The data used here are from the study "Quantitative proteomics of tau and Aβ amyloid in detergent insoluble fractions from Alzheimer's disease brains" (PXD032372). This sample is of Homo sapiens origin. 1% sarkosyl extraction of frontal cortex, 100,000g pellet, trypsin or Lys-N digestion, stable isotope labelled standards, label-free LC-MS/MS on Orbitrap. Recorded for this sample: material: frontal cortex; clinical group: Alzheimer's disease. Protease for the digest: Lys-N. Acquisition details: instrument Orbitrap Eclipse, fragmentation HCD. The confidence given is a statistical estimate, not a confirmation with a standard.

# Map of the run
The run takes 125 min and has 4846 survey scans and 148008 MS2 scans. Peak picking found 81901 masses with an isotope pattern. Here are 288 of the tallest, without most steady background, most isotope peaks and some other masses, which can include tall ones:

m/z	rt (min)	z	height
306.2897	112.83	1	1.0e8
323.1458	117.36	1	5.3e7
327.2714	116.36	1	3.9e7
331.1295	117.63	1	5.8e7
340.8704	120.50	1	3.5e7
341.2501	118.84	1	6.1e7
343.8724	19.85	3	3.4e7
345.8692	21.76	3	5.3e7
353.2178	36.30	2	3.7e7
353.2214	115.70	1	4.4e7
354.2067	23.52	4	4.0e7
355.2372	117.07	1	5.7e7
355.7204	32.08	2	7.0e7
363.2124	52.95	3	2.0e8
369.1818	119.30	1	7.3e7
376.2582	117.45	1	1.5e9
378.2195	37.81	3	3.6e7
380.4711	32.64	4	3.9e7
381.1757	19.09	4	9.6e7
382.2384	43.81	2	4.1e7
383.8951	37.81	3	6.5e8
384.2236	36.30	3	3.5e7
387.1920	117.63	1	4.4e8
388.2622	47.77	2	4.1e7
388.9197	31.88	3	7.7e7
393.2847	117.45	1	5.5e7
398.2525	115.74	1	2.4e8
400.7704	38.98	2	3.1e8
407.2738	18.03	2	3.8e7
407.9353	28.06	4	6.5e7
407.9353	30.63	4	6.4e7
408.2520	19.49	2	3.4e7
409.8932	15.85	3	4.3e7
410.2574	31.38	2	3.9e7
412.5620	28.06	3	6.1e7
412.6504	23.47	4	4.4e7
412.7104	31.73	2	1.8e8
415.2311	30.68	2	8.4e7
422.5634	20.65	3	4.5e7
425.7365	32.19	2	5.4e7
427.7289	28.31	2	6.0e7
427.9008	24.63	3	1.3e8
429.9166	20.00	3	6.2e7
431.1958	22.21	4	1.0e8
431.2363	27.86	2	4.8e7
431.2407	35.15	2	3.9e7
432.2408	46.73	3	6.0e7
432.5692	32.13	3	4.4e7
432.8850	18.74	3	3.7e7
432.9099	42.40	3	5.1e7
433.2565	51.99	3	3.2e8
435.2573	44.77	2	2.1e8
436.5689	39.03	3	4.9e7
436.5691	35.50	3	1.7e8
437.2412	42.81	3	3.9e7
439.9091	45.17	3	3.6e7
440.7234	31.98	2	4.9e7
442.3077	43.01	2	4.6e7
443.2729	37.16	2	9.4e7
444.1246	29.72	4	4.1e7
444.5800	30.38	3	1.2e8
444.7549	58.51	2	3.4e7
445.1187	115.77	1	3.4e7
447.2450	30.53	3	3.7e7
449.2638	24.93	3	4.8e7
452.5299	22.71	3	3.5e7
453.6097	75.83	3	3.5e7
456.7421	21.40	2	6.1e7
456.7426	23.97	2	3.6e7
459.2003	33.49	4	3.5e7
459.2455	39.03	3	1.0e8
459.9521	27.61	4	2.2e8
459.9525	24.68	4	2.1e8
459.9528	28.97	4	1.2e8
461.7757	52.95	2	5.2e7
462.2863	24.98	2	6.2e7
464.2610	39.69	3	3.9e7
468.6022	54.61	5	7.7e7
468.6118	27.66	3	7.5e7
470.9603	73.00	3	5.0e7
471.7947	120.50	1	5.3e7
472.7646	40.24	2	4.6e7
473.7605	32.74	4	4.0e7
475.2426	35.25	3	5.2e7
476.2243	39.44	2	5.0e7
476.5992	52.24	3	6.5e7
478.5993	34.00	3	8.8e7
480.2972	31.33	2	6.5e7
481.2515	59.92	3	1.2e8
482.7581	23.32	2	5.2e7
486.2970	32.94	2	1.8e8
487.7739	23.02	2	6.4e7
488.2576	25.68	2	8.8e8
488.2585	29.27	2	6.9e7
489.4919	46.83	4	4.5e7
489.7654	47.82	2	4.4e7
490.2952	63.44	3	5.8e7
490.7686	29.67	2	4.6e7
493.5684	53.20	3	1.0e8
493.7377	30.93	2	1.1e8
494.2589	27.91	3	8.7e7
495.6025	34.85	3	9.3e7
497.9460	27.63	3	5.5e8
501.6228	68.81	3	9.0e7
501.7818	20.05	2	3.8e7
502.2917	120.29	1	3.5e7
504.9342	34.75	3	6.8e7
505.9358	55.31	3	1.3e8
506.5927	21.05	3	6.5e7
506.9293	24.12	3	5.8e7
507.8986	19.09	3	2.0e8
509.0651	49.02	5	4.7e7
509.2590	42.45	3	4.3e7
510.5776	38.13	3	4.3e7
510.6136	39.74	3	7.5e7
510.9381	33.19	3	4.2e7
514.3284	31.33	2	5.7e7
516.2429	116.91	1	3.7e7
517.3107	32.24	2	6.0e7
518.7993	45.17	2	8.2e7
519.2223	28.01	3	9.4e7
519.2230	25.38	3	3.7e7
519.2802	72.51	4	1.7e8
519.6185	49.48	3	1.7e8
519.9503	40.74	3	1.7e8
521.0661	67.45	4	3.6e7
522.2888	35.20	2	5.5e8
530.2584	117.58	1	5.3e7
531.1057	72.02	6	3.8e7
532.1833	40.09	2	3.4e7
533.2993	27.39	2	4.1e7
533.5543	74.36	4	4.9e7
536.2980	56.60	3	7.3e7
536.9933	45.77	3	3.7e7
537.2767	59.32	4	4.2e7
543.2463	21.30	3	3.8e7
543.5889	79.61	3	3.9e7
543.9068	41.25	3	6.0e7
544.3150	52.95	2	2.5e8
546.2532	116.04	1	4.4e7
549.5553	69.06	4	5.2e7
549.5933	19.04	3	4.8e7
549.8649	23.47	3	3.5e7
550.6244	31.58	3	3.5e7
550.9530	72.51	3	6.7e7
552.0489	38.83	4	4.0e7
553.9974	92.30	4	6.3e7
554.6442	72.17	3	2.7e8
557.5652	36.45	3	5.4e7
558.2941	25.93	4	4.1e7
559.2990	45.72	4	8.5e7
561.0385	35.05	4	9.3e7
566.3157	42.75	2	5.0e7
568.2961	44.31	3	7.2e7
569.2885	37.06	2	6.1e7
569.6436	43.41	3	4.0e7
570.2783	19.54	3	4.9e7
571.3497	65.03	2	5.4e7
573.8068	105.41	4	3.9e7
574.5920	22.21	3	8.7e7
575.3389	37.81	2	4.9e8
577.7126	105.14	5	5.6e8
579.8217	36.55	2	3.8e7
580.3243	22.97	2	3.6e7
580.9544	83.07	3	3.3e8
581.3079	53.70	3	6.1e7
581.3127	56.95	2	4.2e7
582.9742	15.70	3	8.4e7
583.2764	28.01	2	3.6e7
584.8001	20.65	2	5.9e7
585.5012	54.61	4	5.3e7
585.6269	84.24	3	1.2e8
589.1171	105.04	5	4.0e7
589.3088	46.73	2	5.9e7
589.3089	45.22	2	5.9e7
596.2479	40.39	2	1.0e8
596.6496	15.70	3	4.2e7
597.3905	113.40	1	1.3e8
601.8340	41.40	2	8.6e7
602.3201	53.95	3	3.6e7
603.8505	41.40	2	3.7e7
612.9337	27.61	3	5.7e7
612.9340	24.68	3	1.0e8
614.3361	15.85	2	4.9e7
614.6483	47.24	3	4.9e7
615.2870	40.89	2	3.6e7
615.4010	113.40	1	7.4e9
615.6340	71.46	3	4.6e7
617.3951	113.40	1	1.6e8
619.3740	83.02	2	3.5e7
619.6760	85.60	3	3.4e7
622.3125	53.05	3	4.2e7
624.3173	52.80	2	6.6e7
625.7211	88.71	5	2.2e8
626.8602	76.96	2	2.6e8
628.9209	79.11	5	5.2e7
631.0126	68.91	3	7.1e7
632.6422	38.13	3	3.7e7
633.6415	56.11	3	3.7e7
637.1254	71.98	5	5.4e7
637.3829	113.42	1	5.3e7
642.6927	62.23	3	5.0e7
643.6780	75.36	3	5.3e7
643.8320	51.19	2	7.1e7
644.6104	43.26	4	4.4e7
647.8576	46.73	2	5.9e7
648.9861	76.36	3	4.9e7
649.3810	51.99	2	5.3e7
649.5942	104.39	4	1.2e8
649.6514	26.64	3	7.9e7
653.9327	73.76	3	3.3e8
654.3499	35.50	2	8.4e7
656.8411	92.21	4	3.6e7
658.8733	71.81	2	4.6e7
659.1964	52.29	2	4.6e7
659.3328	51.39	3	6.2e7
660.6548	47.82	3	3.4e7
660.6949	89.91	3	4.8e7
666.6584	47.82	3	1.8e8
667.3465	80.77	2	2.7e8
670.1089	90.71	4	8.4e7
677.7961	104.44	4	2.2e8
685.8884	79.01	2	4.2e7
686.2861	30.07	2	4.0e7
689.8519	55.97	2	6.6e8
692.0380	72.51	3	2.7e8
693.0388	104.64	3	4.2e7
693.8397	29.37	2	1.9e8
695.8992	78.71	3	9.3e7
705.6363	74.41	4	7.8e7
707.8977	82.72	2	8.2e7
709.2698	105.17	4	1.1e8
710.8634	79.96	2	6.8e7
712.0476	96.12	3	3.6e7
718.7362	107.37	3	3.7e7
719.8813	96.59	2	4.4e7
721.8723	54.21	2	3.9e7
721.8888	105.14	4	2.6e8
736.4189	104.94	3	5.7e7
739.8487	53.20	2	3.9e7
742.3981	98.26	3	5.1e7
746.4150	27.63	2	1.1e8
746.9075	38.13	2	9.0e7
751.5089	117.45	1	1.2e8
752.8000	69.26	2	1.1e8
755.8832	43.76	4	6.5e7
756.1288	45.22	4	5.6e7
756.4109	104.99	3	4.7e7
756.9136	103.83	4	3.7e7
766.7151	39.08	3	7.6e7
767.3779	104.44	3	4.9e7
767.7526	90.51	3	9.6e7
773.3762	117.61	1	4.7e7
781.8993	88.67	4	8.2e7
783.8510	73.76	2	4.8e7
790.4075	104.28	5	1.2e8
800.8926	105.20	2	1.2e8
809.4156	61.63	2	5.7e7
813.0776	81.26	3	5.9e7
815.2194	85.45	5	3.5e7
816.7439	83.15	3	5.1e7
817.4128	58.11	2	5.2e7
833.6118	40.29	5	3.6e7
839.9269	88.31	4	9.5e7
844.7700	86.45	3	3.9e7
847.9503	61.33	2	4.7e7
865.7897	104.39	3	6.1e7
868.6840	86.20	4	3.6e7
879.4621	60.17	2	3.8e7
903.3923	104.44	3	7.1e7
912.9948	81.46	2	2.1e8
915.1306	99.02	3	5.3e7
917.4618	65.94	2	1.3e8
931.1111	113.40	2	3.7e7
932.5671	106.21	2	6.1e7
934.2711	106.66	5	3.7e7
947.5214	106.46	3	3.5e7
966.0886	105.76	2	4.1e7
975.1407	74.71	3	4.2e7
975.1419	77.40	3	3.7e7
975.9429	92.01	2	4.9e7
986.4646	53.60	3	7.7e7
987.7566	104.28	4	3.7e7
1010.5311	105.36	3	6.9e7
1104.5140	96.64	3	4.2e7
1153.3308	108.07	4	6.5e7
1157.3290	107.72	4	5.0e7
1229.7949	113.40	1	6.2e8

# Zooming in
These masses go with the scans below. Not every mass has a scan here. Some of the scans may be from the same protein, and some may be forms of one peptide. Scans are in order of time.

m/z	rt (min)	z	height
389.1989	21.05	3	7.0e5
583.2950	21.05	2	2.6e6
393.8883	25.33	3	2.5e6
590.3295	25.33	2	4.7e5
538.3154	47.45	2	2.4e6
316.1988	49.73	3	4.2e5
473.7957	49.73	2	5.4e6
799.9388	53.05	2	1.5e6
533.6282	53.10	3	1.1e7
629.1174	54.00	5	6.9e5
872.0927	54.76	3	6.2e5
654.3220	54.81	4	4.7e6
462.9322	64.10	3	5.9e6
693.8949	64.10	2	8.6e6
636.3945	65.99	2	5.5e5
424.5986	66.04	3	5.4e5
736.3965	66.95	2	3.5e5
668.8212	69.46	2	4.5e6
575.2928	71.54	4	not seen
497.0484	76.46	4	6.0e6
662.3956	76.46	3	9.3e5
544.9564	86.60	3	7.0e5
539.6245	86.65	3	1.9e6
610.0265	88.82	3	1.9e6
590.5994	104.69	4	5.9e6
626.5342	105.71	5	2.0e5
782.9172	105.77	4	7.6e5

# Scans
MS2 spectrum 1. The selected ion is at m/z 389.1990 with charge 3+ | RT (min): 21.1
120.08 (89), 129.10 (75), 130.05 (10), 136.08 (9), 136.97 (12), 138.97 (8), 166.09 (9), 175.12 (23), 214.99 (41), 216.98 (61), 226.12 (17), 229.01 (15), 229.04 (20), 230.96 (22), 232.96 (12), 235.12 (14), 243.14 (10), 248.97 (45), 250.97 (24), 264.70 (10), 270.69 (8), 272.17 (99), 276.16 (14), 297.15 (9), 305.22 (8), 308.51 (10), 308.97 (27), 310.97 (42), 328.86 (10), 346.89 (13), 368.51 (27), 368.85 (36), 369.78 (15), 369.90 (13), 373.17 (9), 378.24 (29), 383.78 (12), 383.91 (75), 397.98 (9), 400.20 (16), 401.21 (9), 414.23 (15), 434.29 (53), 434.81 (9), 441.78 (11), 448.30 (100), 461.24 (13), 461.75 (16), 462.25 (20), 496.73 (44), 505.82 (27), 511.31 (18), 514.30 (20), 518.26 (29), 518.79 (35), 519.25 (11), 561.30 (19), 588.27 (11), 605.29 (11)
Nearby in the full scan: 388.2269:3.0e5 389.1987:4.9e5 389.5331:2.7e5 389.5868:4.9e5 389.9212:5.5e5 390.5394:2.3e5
Rank 1: KVGEFSGANKE 90%
Protein: Thioredoxin (TXN, P10599)
Fragment annotation: 120.08 [imm F], 130.05 [y1-H2O], 276.16 [y2], 373.17 [y3-NH3], 414.23 [b4], 461.24 [y4], 518.26 [y5], 519.25 [y10²⁺], 561.30 [b5], 605.29 [y6]

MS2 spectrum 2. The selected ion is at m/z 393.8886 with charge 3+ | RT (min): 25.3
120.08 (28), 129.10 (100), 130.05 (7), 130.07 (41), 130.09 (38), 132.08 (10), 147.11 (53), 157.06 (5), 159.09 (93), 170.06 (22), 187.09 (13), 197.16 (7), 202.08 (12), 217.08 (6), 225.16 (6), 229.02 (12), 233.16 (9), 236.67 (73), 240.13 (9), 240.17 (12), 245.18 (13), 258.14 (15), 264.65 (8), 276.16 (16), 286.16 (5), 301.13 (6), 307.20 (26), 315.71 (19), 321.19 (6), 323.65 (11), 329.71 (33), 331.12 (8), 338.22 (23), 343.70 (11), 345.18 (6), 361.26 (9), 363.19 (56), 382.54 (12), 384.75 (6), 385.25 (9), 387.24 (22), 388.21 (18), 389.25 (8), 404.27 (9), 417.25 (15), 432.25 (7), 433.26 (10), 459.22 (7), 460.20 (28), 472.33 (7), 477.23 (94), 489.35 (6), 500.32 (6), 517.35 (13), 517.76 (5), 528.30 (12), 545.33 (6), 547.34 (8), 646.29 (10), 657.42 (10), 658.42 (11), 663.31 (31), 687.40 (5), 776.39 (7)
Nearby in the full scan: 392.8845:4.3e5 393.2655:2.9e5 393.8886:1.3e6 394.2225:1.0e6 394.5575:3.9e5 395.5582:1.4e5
Rank 1: KKFIWNSEK 99%
Protein: Sodium/potassium-transporting ATPase subunit beta-1 (ATP1B1, P05026)
Fragment annotation: 120.08 [imm F], 129.10 [b2²⁺], 130.09 [y1-NH3], 147.11 [y1], 159.09 [imm W], 202.08 [NS internal], 217.08 [SE internal], 240.17 [b2-NH3], 258.14 [y2-H2O], 276.16 [y2], 301.13 [WN internal], 323.65 [y5-NH3²⁺], 331.12 [NSE internal], 343.70 [b5-NH3²⁺], 345.18 [y3-H2O], 363.19 [y3], 387.24 [b3-NH3], 388.21 [precursor-NH3³⁺], 389.25 [KFI internal], 404.27 [b3], 459.22 [y4-H2O], 460.20 [y4-NH3], 477.23 [y4], 489.35 [a4], 500.32 [b4-NH3], 517.35 [b4], 517.76 [y8-NH3²⁺], 646.29 [y5-NH3], 663.31 [y5], 776.39 [y6]

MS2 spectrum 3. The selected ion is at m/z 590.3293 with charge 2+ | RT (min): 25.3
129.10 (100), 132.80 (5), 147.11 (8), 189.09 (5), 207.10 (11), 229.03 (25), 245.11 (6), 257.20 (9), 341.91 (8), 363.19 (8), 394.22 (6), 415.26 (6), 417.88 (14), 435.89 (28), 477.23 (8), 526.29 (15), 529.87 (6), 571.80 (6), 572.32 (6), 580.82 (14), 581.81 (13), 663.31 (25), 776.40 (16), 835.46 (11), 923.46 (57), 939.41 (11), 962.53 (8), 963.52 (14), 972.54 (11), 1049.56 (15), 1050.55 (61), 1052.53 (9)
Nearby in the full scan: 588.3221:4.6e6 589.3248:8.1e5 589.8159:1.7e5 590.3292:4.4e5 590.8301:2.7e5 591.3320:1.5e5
Same neutral mass as scan 2, at another charge and at about the same time. The peaks in common include scan 2's y1, y3, y4, y5 and y6.
Rank 1: KKFIWNSEK 99%
Protein: Sodium/potassium-transporting ATPase subunit beta-1 (ATP1B1, P05026)
Fragment annotation: 129.10 [y1-H2O], 147.11 [y1], 257.20 [b2], 363.19 [y3], 477.23 [y4], 526.29 [y8²⁺], 581.81 [precursor-NH3²⁺], 663.31 [y5], 776.40 [y6], 923.46 [y7]

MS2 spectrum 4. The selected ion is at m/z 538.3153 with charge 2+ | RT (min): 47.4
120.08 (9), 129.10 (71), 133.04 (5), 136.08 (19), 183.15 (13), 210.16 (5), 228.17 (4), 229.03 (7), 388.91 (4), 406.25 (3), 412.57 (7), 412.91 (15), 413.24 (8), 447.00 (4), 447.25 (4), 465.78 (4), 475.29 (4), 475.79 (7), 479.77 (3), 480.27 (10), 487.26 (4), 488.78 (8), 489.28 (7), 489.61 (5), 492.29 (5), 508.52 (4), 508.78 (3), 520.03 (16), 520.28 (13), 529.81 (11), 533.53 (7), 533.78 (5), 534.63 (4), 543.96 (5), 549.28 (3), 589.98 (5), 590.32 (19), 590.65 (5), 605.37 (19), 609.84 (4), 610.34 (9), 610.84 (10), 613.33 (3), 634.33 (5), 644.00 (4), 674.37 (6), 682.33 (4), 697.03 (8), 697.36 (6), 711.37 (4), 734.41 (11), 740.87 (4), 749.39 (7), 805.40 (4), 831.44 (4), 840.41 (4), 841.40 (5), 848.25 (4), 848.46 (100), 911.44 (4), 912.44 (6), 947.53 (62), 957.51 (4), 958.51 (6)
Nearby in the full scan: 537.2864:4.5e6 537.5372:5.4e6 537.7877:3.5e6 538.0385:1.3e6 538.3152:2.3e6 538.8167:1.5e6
Rank 1: KVNELRAFV 99%
Protein: Hsc70-interacting protein (ST13, P50502) (or a close relative)
Fragment annotation: 120.08 [imm F], 210.16 [b2-H2O], 228.17 [b2], 406.25 [b7²⁺], 479.77 [b8²⁺], 492.29 [y4], 529.81 [precursor-NH3²⁺], 605.37 [y5], 734.41 [y6], 831.44 [y7-NH3], 848.46 [y7], 947.53 [y8]

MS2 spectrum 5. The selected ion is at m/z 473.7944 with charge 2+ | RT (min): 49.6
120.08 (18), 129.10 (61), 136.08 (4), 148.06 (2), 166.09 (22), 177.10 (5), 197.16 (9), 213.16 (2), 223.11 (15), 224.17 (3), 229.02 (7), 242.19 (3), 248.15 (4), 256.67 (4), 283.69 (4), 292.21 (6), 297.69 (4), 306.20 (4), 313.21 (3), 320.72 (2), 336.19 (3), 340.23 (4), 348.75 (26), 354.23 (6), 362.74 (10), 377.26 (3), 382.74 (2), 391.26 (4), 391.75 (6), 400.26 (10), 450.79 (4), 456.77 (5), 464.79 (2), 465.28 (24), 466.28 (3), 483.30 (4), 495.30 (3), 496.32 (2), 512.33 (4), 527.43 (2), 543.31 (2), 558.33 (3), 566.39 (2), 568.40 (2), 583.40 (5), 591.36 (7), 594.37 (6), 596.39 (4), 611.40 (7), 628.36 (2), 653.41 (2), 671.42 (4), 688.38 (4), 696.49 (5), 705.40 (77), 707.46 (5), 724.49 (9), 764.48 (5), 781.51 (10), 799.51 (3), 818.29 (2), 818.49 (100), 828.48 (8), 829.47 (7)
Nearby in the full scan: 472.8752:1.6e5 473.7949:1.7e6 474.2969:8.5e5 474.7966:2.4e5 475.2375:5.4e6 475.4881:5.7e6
Rank 1: KLNRVLGF 99%
Protein: Sodium/potassium-transporting ATPase subunit beta-1 (ATP1B1, P05026)
Fragment annotation: 120.08 [imm F], 166.09 [y1], 213.16 [VL internal], 223.11 [y2], 224.17 [b2-H2O], 242.19 [b2], 248.15 [b4-NH3²⁺], 256.67 [b4²⁺], 297.69 [b5-NH3²⁺], 306.20 [b5²⁺], 336.19 [y3], 354.23 [b6-NH3²⁺], 362.74 [b6²⁺], 382.74 [b7-NH3²⁺], 391.26 [b7²⁺], 464.79 [precursor-H2O²⁺], 465.28 [precursor-NH3²⁺], 483.30 [LNRV internal], 495.30 [b4-NH3], 512.33 [b4], 583.40 [a5], 591.36 [y5], 594.37 [b5-NH3], 611.40 [b5], 688.38 [y6-NH3], 696.49 [a6], 705.40 [y6], 707.46 [b6-NH3], 724.49 [b6], 764.48 [b7-NH3], 781.51 [b7], 818.49 [y7]

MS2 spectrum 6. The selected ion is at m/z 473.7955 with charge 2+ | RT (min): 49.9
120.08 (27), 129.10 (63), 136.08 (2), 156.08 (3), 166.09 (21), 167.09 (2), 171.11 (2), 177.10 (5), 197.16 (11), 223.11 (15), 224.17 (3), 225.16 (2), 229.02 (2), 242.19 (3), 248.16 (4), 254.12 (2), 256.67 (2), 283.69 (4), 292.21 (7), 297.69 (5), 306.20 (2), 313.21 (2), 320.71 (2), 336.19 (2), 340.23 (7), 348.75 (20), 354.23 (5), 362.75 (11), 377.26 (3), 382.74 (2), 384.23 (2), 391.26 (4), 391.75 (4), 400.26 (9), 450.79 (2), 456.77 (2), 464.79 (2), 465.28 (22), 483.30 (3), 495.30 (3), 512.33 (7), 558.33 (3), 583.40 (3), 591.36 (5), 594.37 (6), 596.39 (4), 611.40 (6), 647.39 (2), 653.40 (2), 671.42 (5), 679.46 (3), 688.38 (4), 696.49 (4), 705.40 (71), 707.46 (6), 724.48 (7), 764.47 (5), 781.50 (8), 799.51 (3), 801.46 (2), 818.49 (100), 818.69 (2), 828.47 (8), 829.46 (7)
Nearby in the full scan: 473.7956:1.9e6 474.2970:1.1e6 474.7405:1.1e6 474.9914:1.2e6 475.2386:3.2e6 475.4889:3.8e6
Same precursor as scan 5 and at about the same time. Recurring here: that scan's b7, b7²⁺, y1, y2, y3, y5, y6 and y7.
Rank 1: KLNRVLGF 99%
Protein: Sodium/potassium-transporting ATPase subunit beta-1 (ATP1B1, P05026)
Fragment annotation: 120.08 [imm F], 166.09 [y1], 167.09 [y1 13C], 171.11 [LG internal], 223.11 [y2], 224.17 [b2-H2O], 225.16 [b2-NH3], 242.19 [b2], 248.16 [b4-NH3²⁺], 256.67 [b4²⁺], 297.69 [b5-NH3²⁺], 306.20 [b5²⁺], 336.19 [y3], 354.23 [b6-NH3²⁺], 362.75 [b6²⁺], 382.74 [b7-NH3²⁺], 384.23 [LNR internal], 391.26 [b7²⁺], 464.79 [precursor-H2O²⁺], 465.28 [precursor-NH3²⁺], 483.30 [LNRV internal], 495.30 [b4-NH3], 512.33 [b4], 583.40 [a5], 591.36 [y5], 594.37 [b5-NH3], 611.40 [b5], 688.38 [y6-NH3], 705.40 [y6], 707.46 [b6-NH3], 724.48 [b6], 764.47 [b7-NH3], 781.50 [b7], 801.46 [y7-NH3], 818.49 [y7]

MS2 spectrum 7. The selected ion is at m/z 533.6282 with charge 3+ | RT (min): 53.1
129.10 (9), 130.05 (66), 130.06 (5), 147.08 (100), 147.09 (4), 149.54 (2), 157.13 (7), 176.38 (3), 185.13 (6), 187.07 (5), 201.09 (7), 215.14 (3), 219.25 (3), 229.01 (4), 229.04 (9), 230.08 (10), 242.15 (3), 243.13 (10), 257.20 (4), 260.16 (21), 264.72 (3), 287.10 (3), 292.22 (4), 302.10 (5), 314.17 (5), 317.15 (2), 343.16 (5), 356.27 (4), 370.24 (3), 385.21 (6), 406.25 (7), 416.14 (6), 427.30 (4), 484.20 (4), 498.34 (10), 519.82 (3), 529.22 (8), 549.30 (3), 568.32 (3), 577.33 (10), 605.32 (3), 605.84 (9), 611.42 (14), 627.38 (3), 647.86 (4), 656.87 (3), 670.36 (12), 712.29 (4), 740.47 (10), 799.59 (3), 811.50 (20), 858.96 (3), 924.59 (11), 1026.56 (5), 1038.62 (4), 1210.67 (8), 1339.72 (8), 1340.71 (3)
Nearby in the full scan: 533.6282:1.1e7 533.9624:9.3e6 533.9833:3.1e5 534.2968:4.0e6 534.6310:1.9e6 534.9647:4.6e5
Rank 1: KKVAAIEALNDGELQ 99%
Protein: Hsc70-interacting protein (ST13, P50502) (or a close relative)
Fragment annotation: 129.10 [b2²⁺], 130.05 [y1-NH3], 147.08 [y1], 157.13 [AI-CO internal], 185.13 [AI internal], 187.07 [GE internal], 201.09 [EA internal], 230.08 [ND internal], 242.15 [y2-H2O], 243.13 [y2-NH3], 257.20 [b2], 260.16 [y2], 287.10 [NDG internal], 302.10 [DGE internal], 314.17 [AIE internal], 343.16 [LND internal], 356.27 [b3], 370.24 [KVAA internal], 406.25 [b8²⁺], 427.30 [b4], 498.34 [b5], 519.82 [b10²⁺], 568.32 [b11-H2O²⁺], 577.33 [b11²⁺], 605.84 [b12²⁺], 611.42 [b6], 670.36 [b13²⁺], 740.47 [b7], 811.50 [b8], 924.59 [b9], 1038.62 [b10], 1210.67 [b12], 1339.72 [b13]

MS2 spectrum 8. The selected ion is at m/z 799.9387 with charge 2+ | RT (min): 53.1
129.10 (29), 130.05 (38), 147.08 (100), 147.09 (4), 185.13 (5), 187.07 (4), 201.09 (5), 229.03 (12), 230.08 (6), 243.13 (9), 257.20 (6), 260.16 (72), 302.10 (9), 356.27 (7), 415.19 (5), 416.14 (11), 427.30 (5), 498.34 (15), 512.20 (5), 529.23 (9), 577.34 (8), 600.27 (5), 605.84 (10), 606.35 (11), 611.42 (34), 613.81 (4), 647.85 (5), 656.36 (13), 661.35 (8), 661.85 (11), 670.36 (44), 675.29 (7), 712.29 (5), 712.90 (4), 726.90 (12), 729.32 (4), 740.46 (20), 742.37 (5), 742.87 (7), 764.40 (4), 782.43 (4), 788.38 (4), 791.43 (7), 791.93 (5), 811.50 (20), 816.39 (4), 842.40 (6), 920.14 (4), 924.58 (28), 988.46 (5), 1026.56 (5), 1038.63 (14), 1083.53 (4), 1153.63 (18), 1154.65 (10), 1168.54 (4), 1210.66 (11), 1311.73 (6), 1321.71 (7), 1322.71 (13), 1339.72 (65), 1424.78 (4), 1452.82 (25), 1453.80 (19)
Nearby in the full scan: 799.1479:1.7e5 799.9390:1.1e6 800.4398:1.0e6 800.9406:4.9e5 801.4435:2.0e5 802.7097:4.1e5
The same neutral mass as scan 7, in a different charge state and at about the same time. Recurring here: scan 7's b10, b11²⁺, b12, b12²⁺, b13, b13²⁺, y1 and y2.
Rank 1: KKVAAIEALNDGELQ 99%
Protein: Hsc70-interacting protein (ST13, P50502) (or a close relative)
Fragment annotation: 130.05 [y1-NH3], 147.08 [y1], 185.13 [AI internal], 187.07 [GE internal], 201.09 [EA internal], 230.08 [ND internal], 243.13 [y2-NH3], 257.20 [b2], 260.16 [y2], 302.10 [DGE internal], 356.27 [b3], 416.14 [NDGE internal], 427.30 [b4], 498.34 [b5], 577.34 [b11²⁺], 605.84 [b12²⁺], 606.35 [b12²⁺ 13C], 611.42 [b6], 661.35 [b13-H2O²⁺], 661.85 [b13-NH3²⁺], 670.36 [b13²⁺], 675.29 [y6], 726.90 [b14²⁺], 740.46 [b7], 788.38 [y7], 791.43 [precursor-NH3²⁺], 811.50 [b8], 842.40 [y8-NH3], 924.58 [b9], 988.46 [y9], 1038.63 [b10], 1083.53 [y10-H2O], 1153.63 [b11], 1210.66 [b12], 1311.73 [a13], 1321.71 [b13-H2O], 1322.71 [b13-NH3], 1339.72 [b13], 1452.82 [b14]

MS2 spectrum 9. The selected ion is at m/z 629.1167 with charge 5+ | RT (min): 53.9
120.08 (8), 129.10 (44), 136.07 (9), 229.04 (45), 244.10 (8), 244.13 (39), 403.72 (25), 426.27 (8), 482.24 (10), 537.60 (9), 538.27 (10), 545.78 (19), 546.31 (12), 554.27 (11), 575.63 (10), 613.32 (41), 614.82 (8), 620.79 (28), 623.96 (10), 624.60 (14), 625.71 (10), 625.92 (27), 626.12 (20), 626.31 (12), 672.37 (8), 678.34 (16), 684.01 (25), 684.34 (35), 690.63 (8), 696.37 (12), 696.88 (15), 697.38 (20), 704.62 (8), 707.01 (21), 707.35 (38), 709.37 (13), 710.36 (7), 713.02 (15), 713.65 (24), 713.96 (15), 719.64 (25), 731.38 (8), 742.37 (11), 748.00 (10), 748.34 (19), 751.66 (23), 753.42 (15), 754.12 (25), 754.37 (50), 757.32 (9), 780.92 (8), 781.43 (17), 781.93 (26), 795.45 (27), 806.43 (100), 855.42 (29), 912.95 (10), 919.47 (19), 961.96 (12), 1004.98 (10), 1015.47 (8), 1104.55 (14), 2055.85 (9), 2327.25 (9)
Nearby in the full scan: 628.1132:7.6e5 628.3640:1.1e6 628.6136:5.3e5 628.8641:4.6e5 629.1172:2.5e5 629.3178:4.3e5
Rank 1: KPNAAIRDC[+57.0215]DRAIEINPDSAQPYKWRG 90%
Protein: Hsc70-interacting protein (ST13, P50502)
Fragment annotation: 136.07 [imm Y], 403.72 [y6²⁺], 538.27 [y9-NH3²⁺], 546.31 [y4], 554.27 [y14³⁺], 613.32 [b16³⁺], 625.71 [precursor-NH3⁵⁺], 684.01 [b18³⁺], 709.37 [y5], 713.02 [b19³⁺], 806.43 [y6], 919.47 [b16²⁺], 1104.55 [b20²⁺]

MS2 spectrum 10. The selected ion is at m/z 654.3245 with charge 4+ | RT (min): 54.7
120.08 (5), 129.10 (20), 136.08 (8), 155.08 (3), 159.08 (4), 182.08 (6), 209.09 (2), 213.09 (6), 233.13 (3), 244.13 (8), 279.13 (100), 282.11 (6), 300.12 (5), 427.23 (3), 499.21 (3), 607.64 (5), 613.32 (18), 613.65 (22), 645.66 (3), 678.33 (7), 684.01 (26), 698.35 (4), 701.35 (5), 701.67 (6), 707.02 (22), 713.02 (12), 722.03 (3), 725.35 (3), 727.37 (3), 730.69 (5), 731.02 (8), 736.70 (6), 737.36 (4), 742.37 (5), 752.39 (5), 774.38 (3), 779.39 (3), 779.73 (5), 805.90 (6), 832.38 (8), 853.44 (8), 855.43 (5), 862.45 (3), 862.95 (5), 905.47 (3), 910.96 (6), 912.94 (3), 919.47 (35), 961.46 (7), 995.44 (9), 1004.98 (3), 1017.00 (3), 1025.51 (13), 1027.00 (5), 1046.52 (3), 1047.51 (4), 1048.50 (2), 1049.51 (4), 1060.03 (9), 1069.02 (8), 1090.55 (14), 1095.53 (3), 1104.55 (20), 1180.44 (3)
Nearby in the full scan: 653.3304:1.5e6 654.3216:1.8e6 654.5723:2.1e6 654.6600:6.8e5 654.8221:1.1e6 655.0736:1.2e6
Against scan 9, the neutral mass is about 527.28 Da lighter. Shared peaks include that scan's b16²⁺, b16³⁺, b18³⁺, b19³⁺ and b20²⁺.
Rank 1: KPNAAIRDC[+57.0215]DRAIEINPDSAQPY 90%
Protein: Hsc70-interacting protein (ST13, P50502) (or a close relative)
Fragment annotation: 136.08 [imm Y], 159.08 [SA internal], 182.08 [y1], 213.09 [PD internal], 233.13 [b5-NH3²⁺], 279.13 [y2], 282.11 [PDS-H2O internal], 300.12 [PDS internal], 499.21 [PDSAQ internal], 613.32 [b16³⁺], 613.65 [b16³⁺ 13C], 645.66 [b17³⁺], 684.01 [b18³⁺], 713.02 [b19³⁺], 736.70 [b20³⁺], 737.36 [y13²⁺], 779.39 [b21³⁺], 779.73 [b21³⁺ 13C], 805.90 [b14²⁺], 853.44 [b15-H2O²⁺], 862.45 [b15²⁺], 862.95 [b15²⁺ 13C], 910.96 [b16-NH3²⁺], 919.47 [b16²⁺], 1017.00 [b18-NH3²⁺], 1025.51 [b18²⁺], 1060.03 [b19-H2O²⁺], 1069.02 [b19²⁺], 1095.53 [b20-H2O²⁺], 1104.55 [b20²⁺]

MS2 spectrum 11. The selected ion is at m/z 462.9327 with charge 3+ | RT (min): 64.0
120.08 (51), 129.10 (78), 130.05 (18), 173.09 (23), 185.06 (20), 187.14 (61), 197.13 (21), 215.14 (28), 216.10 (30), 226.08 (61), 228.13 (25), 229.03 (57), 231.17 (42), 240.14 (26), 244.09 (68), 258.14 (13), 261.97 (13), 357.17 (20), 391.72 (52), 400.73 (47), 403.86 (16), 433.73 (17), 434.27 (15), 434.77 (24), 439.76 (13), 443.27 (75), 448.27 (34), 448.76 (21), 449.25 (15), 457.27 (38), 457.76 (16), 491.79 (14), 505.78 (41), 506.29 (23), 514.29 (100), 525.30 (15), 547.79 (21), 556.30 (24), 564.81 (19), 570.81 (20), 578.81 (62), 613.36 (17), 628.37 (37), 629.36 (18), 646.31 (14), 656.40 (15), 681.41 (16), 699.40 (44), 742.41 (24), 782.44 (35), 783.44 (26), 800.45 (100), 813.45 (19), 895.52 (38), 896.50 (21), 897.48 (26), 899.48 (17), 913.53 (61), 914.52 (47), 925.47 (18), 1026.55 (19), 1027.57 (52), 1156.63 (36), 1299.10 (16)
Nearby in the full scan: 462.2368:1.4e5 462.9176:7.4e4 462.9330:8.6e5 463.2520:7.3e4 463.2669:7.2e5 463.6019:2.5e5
Rank 1: KEKLEATINELV 99%
Protein: Thioredoxin (TXN, P10599)
Fragment annotation: 173.09 [AT internal], 187.14 [TI-CO internal], 197.13 [TI-H2O internal], 215.14 [TI internal], 216.10 [NE-CO internal], 226.08 [NE-H2O internal], 228.13 [IN internal], 231.17 [y2], 240.14 [b2-H2O], 244.09 [NE internal], 258.14 [b2], 357.17 [INE internal], 391.72 [b7-H2O²⁺], 400.73 [b7²⁺], 448.27 [b8-H2O²⁺], 448.76 [b8-NH3²⁺], 457.27 [b8²⁺], 505.78 [b9-NH3²⁺], 514.29 [b9²⁺], 578.81 [b10²⁺], 628.37 [b5], 699.40 [b6], 742.41 [y7-NH3], 782.44 [b7-H2O], 783.44 [b7-NH3], 800.45 [b7], 895.52 [b8-H2O], 896.50 [b8-NH3], 913.53 [b8], 1027.57 [b9], 1156.63 [b10]

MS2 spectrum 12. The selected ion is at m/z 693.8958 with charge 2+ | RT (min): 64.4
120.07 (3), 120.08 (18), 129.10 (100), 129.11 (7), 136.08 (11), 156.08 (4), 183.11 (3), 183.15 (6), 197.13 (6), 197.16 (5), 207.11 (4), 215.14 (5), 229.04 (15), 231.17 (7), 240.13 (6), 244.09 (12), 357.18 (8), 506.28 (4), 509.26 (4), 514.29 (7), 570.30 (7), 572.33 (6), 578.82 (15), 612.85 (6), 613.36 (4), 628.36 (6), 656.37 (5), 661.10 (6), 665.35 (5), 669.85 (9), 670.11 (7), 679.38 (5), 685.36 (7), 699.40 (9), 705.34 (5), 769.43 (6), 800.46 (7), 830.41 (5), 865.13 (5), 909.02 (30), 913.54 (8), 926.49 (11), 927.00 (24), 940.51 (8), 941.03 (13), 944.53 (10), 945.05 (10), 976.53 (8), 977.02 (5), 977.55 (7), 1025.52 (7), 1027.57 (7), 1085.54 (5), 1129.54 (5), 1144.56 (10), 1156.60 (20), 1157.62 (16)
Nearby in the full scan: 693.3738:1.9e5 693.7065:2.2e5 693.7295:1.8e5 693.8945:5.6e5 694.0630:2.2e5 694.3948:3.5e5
The same neutral mass as scan 11, at another charge and at about the same time. Recurring here: scan 11's b5, b6, b7, b8, b9, b9²⁺, b10²⁺ and y2.
Rank 1: KEKLEATINELV 99%
Protein: Thioredoxin (TXN, P10599)
Fragment annotation: 231.17 [y2], 240.13 [b2-H2O], 514.29 [b9²⁺], 570.30 [y5-NH3], 578.82 [b10²⁺], 628.36 [b5], 699.40 [b6], 800.46 [b7], 913.54 [b8], 1027.57 [b9], 1156.60 [b10]

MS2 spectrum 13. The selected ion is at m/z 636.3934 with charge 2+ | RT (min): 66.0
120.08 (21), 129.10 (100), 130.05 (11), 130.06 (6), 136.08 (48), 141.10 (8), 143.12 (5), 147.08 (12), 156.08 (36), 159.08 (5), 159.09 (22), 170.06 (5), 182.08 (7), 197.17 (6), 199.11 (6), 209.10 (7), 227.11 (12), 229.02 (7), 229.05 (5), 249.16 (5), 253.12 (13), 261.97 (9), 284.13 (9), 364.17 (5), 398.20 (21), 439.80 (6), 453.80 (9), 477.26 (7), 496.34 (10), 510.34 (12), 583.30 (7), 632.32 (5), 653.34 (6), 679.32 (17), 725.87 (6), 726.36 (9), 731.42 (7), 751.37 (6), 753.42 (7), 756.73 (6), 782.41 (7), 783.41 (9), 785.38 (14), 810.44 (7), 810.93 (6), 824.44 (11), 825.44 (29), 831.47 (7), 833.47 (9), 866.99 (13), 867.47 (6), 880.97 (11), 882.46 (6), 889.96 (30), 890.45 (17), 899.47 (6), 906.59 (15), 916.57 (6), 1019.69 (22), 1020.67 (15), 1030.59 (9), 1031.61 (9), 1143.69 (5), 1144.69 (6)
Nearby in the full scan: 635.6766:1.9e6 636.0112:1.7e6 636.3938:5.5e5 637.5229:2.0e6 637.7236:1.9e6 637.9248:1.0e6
Rank 1: KLNPRLAILYA 99%
Protein: Hsc70-interacting protein (ST13, P50502) (or a close relative)
Fragment annotation: 136.08 [imm Y], 253.12 [y2], 453.80 [b8²⁺], 510.34 [b9²⁺], 906.59 [b8], 916.57 [y8], 1019.69 [b9], 1030.59 [y9], 1143.69 [y10], 1144.69 [y10 13C]

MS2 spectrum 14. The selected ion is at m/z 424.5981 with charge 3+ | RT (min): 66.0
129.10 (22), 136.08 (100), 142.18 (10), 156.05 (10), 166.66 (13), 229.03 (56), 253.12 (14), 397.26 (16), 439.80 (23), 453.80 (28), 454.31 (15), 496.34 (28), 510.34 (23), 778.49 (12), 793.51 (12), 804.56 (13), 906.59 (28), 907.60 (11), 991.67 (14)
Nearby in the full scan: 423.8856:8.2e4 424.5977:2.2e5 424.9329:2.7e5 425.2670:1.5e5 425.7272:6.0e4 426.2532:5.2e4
Same neutral mass as scan 13, at another charge and at about the same time. Shared peaks include that scan's b8, b8²⁺, b9²⁺ and y2.
Rank 1: KLNPRLAILYA 90%
Protein: Hsc70-interacting protein (ST13, P50502) (or a close relative)
Fragment annotation: 136.08 [imm Y], 253.12 [y2], 397.26 [b7²⁺], 453.80 [b8²⁺], 510.34 [b9²⁺], 793.51 [b7], 906.59 [b8]

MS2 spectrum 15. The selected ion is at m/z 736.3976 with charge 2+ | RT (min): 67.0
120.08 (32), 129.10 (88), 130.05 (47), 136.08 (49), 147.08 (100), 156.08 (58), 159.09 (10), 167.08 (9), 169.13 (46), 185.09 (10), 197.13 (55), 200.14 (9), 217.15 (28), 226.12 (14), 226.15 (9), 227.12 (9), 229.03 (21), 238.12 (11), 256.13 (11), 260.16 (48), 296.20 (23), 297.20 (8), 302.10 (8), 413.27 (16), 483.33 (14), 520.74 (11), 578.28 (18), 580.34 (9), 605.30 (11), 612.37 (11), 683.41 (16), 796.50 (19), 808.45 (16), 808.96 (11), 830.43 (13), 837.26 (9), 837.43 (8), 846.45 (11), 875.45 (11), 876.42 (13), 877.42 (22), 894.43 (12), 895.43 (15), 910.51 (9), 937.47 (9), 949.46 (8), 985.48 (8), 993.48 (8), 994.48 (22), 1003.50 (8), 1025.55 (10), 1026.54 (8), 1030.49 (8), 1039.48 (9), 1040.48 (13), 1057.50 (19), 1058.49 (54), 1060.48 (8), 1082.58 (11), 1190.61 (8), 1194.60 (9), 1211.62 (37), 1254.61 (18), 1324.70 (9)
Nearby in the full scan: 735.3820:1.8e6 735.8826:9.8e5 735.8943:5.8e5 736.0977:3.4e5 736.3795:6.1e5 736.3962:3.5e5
Rank 1: KVAAIEALNDGELQ at M+1 99%
Protein: Hsc70-interacting protein (ST13, P50502) (or a close relative)
Fragment annotation: 130.05 [y1-NH3], 147.08 [y1], 260.16 [y2], 302.10 [DGE internal], 483.33 [b5], 612.37 [b6], 683.41 [b7], 1025.55 [b10], 1082.58 [b11], 1194.60 [b12-NH3], 1211.62 [b12], 1324.70 [b13]

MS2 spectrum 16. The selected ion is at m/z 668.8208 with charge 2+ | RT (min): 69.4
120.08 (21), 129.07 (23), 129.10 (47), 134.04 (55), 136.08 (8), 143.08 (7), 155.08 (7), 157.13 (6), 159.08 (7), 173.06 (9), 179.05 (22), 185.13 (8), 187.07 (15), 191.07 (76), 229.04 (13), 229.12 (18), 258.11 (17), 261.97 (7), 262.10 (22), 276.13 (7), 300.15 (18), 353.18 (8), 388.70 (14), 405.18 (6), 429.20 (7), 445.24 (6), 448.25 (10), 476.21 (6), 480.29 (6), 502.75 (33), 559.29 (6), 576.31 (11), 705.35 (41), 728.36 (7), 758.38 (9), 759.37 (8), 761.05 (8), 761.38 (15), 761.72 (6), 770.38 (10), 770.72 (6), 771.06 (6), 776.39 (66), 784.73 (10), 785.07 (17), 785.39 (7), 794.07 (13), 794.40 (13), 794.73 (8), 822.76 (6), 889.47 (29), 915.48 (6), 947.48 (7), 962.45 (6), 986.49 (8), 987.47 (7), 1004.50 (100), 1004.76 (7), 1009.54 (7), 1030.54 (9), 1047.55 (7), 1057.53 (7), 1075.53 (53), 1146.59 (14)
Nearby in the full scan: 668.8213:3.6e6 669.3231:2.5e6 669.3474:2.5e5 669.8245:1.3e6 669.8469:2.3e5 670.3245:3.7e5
Rank 1: KTAFQEALDAAGD 99%
Protein: Thioredoxin (TXN, P10599)
Fragment annotation: 120.08 [imm F], 129.07 [AG internal], 134.04 [y1], 143.08 [AA internal], 157.13 [AL-CO internal], 159.08 [DA-CO internal], 173.06 [y2-H2O], 185.13 [AL internal], 187.07 [DA internal], 191.07 [y2], 229.12 [LD internal], 258.11 [QE internal], 262.10 [y3], 276.13 [FQ internal], 300.15 [ALD internal], 353.18 [b6²⁺], 388.70 [b7²⁺], 429.20 [EALD internal], 445.24 [b8²⁺], 448.25 [b4], 476.21 [AFQE internal], 502.75 [b9²⁺], 559.29 [b5-NH3], 576.31 [b5], 705.35 [b6], 758.38 [b7-H2O], 759.37 [b7-NH3], 776.39 [b7], 889.47 [b8], 986.49 [b9-H2O], 987.47 [b9-NH3], 1004.50 [b9], 1047.55 [a10], 1057.53 [b10-H2O], 1075.53 [b10], 1146.59 [b11]

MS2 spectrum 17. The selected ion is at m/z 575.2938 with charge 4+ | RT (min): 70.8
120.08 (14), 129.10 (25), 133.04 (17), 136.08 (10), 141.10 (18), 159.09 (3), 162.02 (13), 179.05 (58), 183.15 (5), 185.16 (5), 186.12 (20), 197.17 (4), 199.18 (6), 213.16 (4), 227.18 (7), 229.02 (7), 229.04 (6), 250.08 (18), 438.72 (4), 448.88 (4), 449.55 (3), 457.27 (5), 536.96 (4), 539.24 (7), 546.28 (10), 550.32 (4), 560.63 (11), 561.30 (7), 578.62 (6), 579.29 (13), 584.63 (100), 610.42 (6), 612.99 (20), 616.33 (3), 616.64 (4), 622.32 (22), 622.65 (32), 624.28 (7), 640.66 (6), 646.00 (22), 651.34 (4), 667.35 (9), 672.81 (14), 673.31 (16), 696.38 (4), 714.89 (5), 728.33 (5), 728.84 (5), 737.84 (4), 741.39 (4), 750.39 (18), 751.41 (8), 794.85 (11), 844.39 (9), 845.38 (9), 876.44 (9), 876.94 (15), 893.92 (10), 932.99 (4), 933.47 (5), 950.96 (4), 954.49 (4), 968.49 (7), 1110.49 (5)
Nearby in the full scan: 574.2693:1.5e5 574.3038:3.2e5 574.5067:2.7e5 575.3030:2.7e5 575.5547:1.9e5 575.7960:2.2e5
Rank 1: KAHRLLGHWEEAAHDLALAC[+57.0215] 99%
Protein: Hsc70-interacting protein (ST13, P50502) (or a close relative)
Fragment annotation: 133.04 [imm C(cam)], 159.09 [imm W], 179.05 [y1], 250.08 [y2], 457.27 [b8²⁺], 546.28 [b14³⁺], 550.32 [b9²⁺], 584.63 [b15³⁺], 622.32 [b16³⁺], 622.65 [b16³⁺ 13C], 646.00 [b17³⁺], 714.89 [b12²⁺], 741.39 [b13-H2O²⁺], 750.39 [b13²⁺], 876.44 [b15²⁺], 876.94 [b15²⁺ 13C], 932.99 [b16²⁺], 968.49 [b17²⁺]

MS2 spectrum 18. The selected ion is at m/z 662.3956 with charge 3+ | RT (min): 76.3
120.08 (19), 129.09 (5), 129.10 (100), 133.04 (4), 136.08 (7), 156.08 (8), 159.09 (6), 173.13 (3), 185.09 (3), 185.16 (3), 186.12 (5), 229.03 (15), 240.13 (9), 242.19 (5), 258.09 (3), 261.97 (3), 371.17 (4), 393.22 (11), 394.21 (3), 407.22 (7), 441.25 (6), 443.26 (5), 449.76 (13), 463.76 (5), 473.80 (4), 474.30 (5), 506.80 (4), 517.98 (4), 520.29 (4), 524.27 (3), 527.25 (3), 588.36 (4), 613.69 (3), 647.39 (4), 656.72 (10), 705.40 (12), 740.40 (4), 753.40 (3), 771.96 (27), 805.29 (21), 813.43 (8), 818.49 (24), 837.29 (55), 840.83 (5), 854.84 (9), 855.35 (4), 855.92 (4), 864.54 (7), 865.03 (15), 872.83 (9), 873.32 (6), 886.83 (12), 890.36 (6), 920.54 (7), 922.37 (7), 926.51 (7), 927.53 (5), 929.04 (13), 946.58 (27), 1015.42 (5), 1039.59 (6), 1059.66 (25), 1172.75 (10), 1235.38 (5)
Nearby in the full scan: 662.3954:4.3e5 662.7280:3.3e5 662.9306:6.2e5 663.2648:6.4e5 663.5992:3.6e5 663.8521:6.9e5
Rank 1: KEGKPC[+57.0215]IIIKLNRVLGF 99%
Protein: Sodium/potassium-transporting ATPase subunit beta-1 (ATP1B1, P05026)
Fragment annotation: 120.08 [imm F], 133.04 [imm C(cam)], 240.13 [b2-H2O], 371.17 [PC[+57.0215]I internal], 407.22 [b7²⁺], 443.26 [b4], 463.76 [b8²⁺], 473.80 [y8²⁺], 474.30 [y8²⁺ 13C], 520.29 [b9²⁺], 656.72 [precursor-NH3³⁺], 705.40 [y6], 771.96 [y13²⁺], 813.43 [b7], 818.49 [y7], 864.54 [y15²⁺], 920.54 [y16-NH3²⁺], 926.51 [b8], 929.04 [y16²⁺], 946.58 [y8], 1039.59 [b9], 1059.66 [y9], 1172.75 [y10]

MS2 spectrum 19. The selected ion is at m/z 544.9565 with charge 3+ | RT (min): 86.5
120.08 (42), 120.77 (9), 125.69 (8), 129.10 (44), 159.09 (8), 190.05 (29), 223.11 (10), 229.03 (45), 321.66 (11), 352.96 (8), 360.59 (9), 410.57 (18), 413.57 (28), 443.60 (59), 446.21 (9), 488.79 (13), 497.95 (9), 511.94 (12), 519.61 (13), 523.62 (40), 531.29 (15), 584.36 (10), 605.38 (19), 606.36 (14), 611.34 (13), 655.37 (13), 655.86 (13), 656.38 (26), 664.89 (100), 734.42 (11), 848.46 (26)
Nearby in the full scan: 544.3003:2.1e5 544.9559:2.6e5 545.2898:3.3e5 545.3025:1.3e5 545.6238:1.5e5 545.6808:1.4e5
Relative to scan 4, this peptide measures about 557.23 Da heavier. Recurring here: that scan's y5, y6 and y7.
Rank 1: [+42.0106]-M[+15.9949]DPRKVNELRAFV 90%
Protein: Hsc70-interacting protein (ST13, P50502) (or a close relative)
Fragment annotation: 120.08 [imm F], 190.05 [b1], 443.60 [y11³⁺], 523.62 [precursor-CH4SO³⁺], 605.38 [y5], 656.38 [y11-NH3²⁺], 664.89 [y11²⁺], 734.42 [y6], 848.46 [y7]

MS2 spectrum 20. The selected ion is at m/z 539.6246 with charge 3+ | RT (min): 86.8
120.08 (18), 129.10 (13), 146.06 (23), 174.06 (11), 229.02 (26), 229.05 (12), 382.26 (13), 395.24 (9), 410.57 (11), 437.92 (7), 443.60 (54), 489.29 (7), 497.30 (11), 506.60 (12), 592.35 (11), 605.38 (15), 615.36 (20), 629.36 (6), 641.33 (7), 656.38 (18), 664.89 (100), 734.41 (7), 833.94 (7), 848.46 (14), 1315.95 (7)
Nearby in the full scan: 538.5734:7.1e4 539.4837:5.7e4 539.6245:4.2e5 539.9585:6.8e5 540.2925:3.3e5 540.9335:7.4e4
Against scan 19, the neutral mass is about 16.00 Da lighter. Shared peaks include that scan's y5, y6, y7, y11²⁺ and y11³⁺. Moved by the same mass: scan 19's b1 to 174.06.
Rank 1: [+42.0106]-MDPRKVNELRAFV 99%
Protein: Hsc70-interacting protein (ST13, P50502) (or a close relative)
Fragment annotation: 120.08 [imm F], 146.06 [a1], 174.06 [b1], 382.26 [PRK internal], 443.60 [y11³⁺], 605.38 [y5], 641.33 [b10²⁺], 656.38 [y11-NH3²⁺], 664.89 [y11²⁺], 734.41 [y6], 848.46 [y7]

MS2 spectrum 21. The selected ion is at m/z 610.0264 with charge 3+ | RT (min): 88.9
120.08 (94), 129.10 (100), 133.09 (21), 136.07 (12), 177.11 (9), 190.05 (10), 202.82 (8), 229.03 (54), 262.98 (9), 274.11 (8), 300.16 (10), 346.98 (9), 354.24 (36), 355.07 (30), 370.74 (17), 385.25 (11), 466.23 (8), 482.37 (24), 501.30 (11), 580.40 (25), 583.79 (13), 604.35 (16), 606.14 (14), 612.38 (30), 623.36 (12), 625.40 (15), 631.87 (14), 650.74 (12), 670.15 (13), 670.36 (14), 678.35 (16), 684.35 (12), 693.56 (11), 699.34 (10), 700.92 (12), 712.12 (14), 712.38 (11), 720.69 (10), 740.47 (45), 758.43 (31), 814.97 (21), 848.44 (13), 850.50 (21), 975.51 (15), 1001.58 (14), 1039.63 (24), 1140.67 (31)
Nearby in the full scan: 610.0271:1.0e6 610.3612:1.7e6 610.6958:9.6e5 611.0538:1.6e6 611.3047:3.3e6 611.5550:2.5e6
Rank 1: KAIDLFTDAIKLNPRL 99%
Protein: Hsc70-interacting protein (ST13, P50502) (or a close relative)
Fragment annotation: 120.08 [imm F], 300.16 [AID internal], 370.74 [y6²⁺], 385.25 [y3], 604.35 [precursor-NH3³⁺], 612.38 [y5], 700.92 [y12²⁺], 740.47 [y6], 758.43 [y13²⁺], 814.97 [y14²⁺], 850.50 [y15²⁺], 975.51 [b9], 1039.63 [y9], 1140.67 [y10]

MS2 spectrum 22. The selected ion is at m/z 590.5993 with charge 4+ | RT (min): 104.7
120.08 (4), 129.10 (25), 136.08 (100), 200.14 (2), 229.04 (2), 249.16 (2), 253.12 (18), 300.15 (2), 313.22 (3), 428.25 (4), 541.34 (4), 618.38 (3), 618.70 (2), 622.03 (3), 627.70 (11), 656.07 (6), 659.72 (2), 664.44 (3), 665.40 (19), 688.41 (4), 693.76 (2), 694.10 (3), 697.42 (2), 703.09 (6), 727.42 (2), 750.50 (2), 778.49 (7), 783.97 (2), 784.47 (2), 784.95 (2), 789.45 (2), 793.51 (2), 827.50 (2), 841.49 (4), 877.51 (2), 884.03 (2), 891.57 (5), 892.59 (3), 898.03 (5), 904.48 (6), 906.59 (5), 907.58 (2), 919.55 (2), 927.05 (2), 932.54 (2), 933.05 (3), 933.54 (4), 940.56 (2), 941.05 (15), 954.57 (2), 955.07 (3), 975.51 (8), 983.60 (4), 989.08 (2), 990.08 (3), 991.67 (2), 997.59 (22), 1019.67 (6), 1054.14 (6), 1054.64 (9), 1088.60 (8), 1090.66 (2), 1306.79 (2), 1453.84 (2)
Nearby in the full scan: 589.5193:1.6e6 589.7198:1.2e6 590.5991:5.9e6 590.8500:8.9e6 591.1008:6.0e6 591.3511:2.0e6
Relative to scan 14, this peptide measures about 1087.60 Da heavier. Recurring here: that scan's y2. Moved by the same mass, divided by the ion's charge: scan 14's b7²⁺ to 941.05 (b17²⁺ here), b8²⁺ to 997.59 (b18²⁺ here), b9²⁺ to 1054.14 (b19²⁺ here).
Rank 1: KAIDLFTDAIKLNPRLAILYA 99%
Protein: Hsc70-interacting protein (ST13, P50502) (or a close relative)
Fragment annotation: 120.08 [imm F], 136.08 [imm Y], 200.14 [b2], 253.12 [y2], 300.15 [AID internal], 313.22 [b3], 428.25 [b4], 541.34 [b5], 627.70 [b17³⁺], 665.40 [b12²⁺], 688.41 [b6], 703.09 [b19³⁺], 789.45 [b7], 904.48 [b8], 932.54 [b17-NH3²⁺], 933.05 [b17-NH3²⁺ 13C], 933.54 [b17-NH3²⁺ 13C2], 941.05 [b17²⁺], 975.51 [b9], 989.08 [b18-NH3²⁺], 997.59 [b18²⁺], 1054.14 [b19²⁺], 1054.64 [b19²⁺ 13C], 1088.60 [b10]

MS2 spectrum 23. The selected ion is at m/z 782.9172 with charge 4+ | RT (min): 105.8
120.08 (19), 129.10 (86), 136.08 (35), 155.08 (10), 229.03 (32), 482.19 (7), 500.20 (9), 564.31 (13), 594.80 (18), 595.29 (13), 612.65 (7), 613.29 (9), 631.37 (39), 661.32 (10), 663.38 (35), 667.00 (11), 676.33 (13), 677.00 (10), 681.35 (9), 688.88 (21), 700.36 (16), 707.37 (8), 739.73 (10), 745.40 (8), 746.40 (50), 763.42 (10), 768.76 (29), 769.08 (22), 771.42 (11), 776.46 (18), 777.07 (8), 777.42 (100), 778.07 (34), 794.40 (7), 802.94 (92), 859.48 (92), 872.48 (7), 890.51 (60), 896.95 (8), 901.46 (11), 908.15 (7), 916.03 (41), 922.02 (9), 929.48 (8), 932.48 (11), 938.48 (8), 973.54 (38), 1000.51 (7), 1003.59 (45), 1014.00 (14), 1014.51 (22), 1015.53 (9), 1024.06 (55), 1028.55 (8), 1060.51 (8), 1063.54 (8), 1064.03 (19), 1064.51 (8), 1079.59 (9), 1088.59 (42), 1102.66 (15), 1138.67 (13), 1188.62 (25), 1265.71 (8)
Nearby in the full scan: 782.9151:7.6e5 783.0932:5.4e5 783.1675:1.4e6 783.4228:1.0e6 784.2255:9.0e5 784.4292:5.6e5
Rank 1: KTEISFRPNDPKSYEAYVLNIVRFLE 90%
Protein: Sodium/potassium-transporting ATPase subunit beta-1 (ATP1B1, P05026)
Fragment annotation: 120.08 [imm F], 136.08 [imm Y], 564.31 [y4], 594.80 [b10²⁺], 663.38 [y5], 676.33 [b17³⁺], 707.37 [b12²⁺], 776.46 [y6], 890.51 [y7], 896.95 [b15²⁺], 932.48 [b16²⁺], 1003.59 [y8], 1014.00 [b17²⁺], 1014.51 [b17²⁺ 13C], 1028.55 [y17²⁺], 1063.54 [b18²⁺], 1102.66 [y9], 1188.62 [b10], 1265.71 [y10]

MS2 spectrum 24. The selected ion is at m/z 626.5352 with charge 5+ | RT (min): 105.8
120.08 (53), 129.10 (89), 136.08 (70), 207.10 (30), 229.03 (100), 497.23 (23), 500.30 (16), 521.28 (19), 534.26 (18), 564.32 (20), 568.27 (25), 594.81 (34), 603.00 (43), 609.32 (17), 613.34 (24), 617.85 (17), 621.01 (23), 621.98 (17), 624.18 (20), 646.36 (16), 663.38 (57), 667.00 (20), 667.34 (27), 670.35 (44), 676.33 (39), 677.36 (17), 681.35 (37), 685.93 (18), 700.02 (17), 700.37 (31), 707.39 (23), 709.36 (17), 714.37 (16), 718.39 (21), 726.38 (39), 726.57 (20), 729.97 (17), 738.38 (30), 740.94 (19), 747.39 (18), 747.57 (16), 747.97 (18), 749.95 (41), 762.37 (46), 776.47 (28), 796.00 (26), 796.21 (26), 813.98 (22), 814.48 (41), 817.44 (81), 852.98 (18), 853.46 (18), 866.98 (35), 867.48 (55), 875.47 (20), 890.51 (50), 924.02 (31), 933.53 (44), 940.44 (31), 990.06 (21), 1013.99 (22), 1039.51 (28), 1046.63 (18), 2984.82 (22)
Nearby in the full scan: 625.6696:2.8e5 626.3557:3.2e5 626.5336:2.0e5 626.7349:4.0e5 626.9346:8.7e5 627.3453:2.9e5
Same neutral mass as scan 23, in a different charge state and at about the same time. Recurring here: that scan's b10²⁺, b12²⁺, b17²⁺, b17³⁺, y4, y5, y6 and y7.
Rank 1: KTEISFRPNDPKSYEAYVLNIVRFLE 90%
Protein: Sodium/potassium-transporting ATPase subunit beta-1 (ATP1B1, P05026)
Fragment annotation: 120.08 [imm F], 136.08 [imm Y], 564.32 [y4], 594.81 [b10²⁺], 621.98 [b16³⁺], 646.36 [y5-NH3], 663.38 [y5], 676.33 [b17³⁺], 707.39 [b12²⁺], 709.36 [b18³⁺], 776.47 [y6], 890.51 [y7], 1013.99 [b17²⁺]

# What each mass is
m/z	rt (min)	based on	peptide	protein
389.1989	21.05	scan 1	KVGEFSGANKE	TXN
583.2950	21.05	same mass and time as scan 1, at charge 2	KVGEFSGANKE	TXN
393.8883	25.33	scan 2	KKFIWNSEK	ATP1B1
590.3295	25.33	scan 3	KKFIWNSEK	ATP1B1
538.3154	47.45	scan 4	KVNELRAFV	ST13 (or a close relative)
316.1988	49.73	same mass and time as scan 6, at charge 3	KLNRVLGF	ATP1B1
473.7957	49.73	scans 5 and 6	KLNRVLGF	ATP1B1
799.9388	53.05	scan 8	KKVAAIEALNDGELQ	ST13 (or a close relative)
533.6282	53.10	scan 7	KKVAAIEALNDGELQ	ST13 (or a close relative)
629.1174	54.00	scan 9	KPNAAIRDC[+57.0215]DRAIEINPDSAQPYKWRG	ST13
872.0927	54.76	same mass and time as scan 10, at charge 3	KPNAAIRDC[+57.0215]DRAIEINPDSAQPY	ST13 (or a close relative)
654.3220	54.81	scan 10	KPNAAIRDC[+57.0215]DRAIEINPDSAQPY	ST13 (or a close relative)
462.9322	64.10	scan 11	KEKLEATINELV	TXN
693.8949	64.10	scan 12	KEKLEATINELV	TXN
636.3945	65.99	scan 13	KLNPRLAILYA	ST13 (or a close relative)
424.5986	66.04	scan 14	KLNPRLAILYA	ST13 (or a close relative)
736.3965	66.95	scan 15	KVAAIEALNDGELQ at M+1	ST13 (or a close relative)
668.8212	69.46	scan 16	KTAFQEALDAAGD	TXN
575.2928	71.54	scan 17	KAHRLLGHWEEAAHDLALAC[+57.0215]	ST13 (or a close relative)
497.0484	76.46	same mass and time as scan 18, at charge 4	KEGKPC[+57.0215]IIIKLNRVLGF	ATP1B1
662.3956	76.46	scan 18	KEGKPC[+57.0215]IIIKLNRVLGF	ATP1B1
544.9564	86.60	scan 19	[+42.0106]-M[+15.9949]DPRKVNELRAFV	ST13 (or a close relative)
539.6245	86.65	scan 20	[+42.0106]-MDPRKVNELRAFV	ST13 (or a close relative)
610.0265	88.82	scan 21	KAIDLFTDAIKLNPRL	ST13 (or a close relative)
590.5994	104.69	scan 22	KAIDLFTDAIKLNPRLAILYA	ST13 (or a close relative)
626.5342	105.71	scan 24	KTEISFRPNDPKSYEAYVLNIVRFLE	ATP1B1
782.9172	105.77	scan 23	KTEISFRPNDPKSYEAYVLNIVRFLE	ATP1B1

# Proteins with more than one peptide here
- Scans 1, 11, 12 and 16: 3 peptides of Thioredoxin (TXN, P10599). These scans cover residues 8-20 and 85-105 of its 105 residues.
- Scans 2, 3, 5, 6, 18, 23 and 24: 4 peptides of Sodium/potassium-transporting ATPase subunit beta-1 (ATP1B1, P05026). These scans cover residues 13-21, 85-110 and 170-186 of its 303 residues.
- Scans 4, 7, 8, 9, 10, 13, 14, 15, 17, 19, 20, 21 and 22: 10 peptides of Hsc70-interacting protein (ST13, P50502). These scans cover residues 1-13, 117-152 and 163-209 of its 369 residues. 9 of the peptides could also come from a close relative.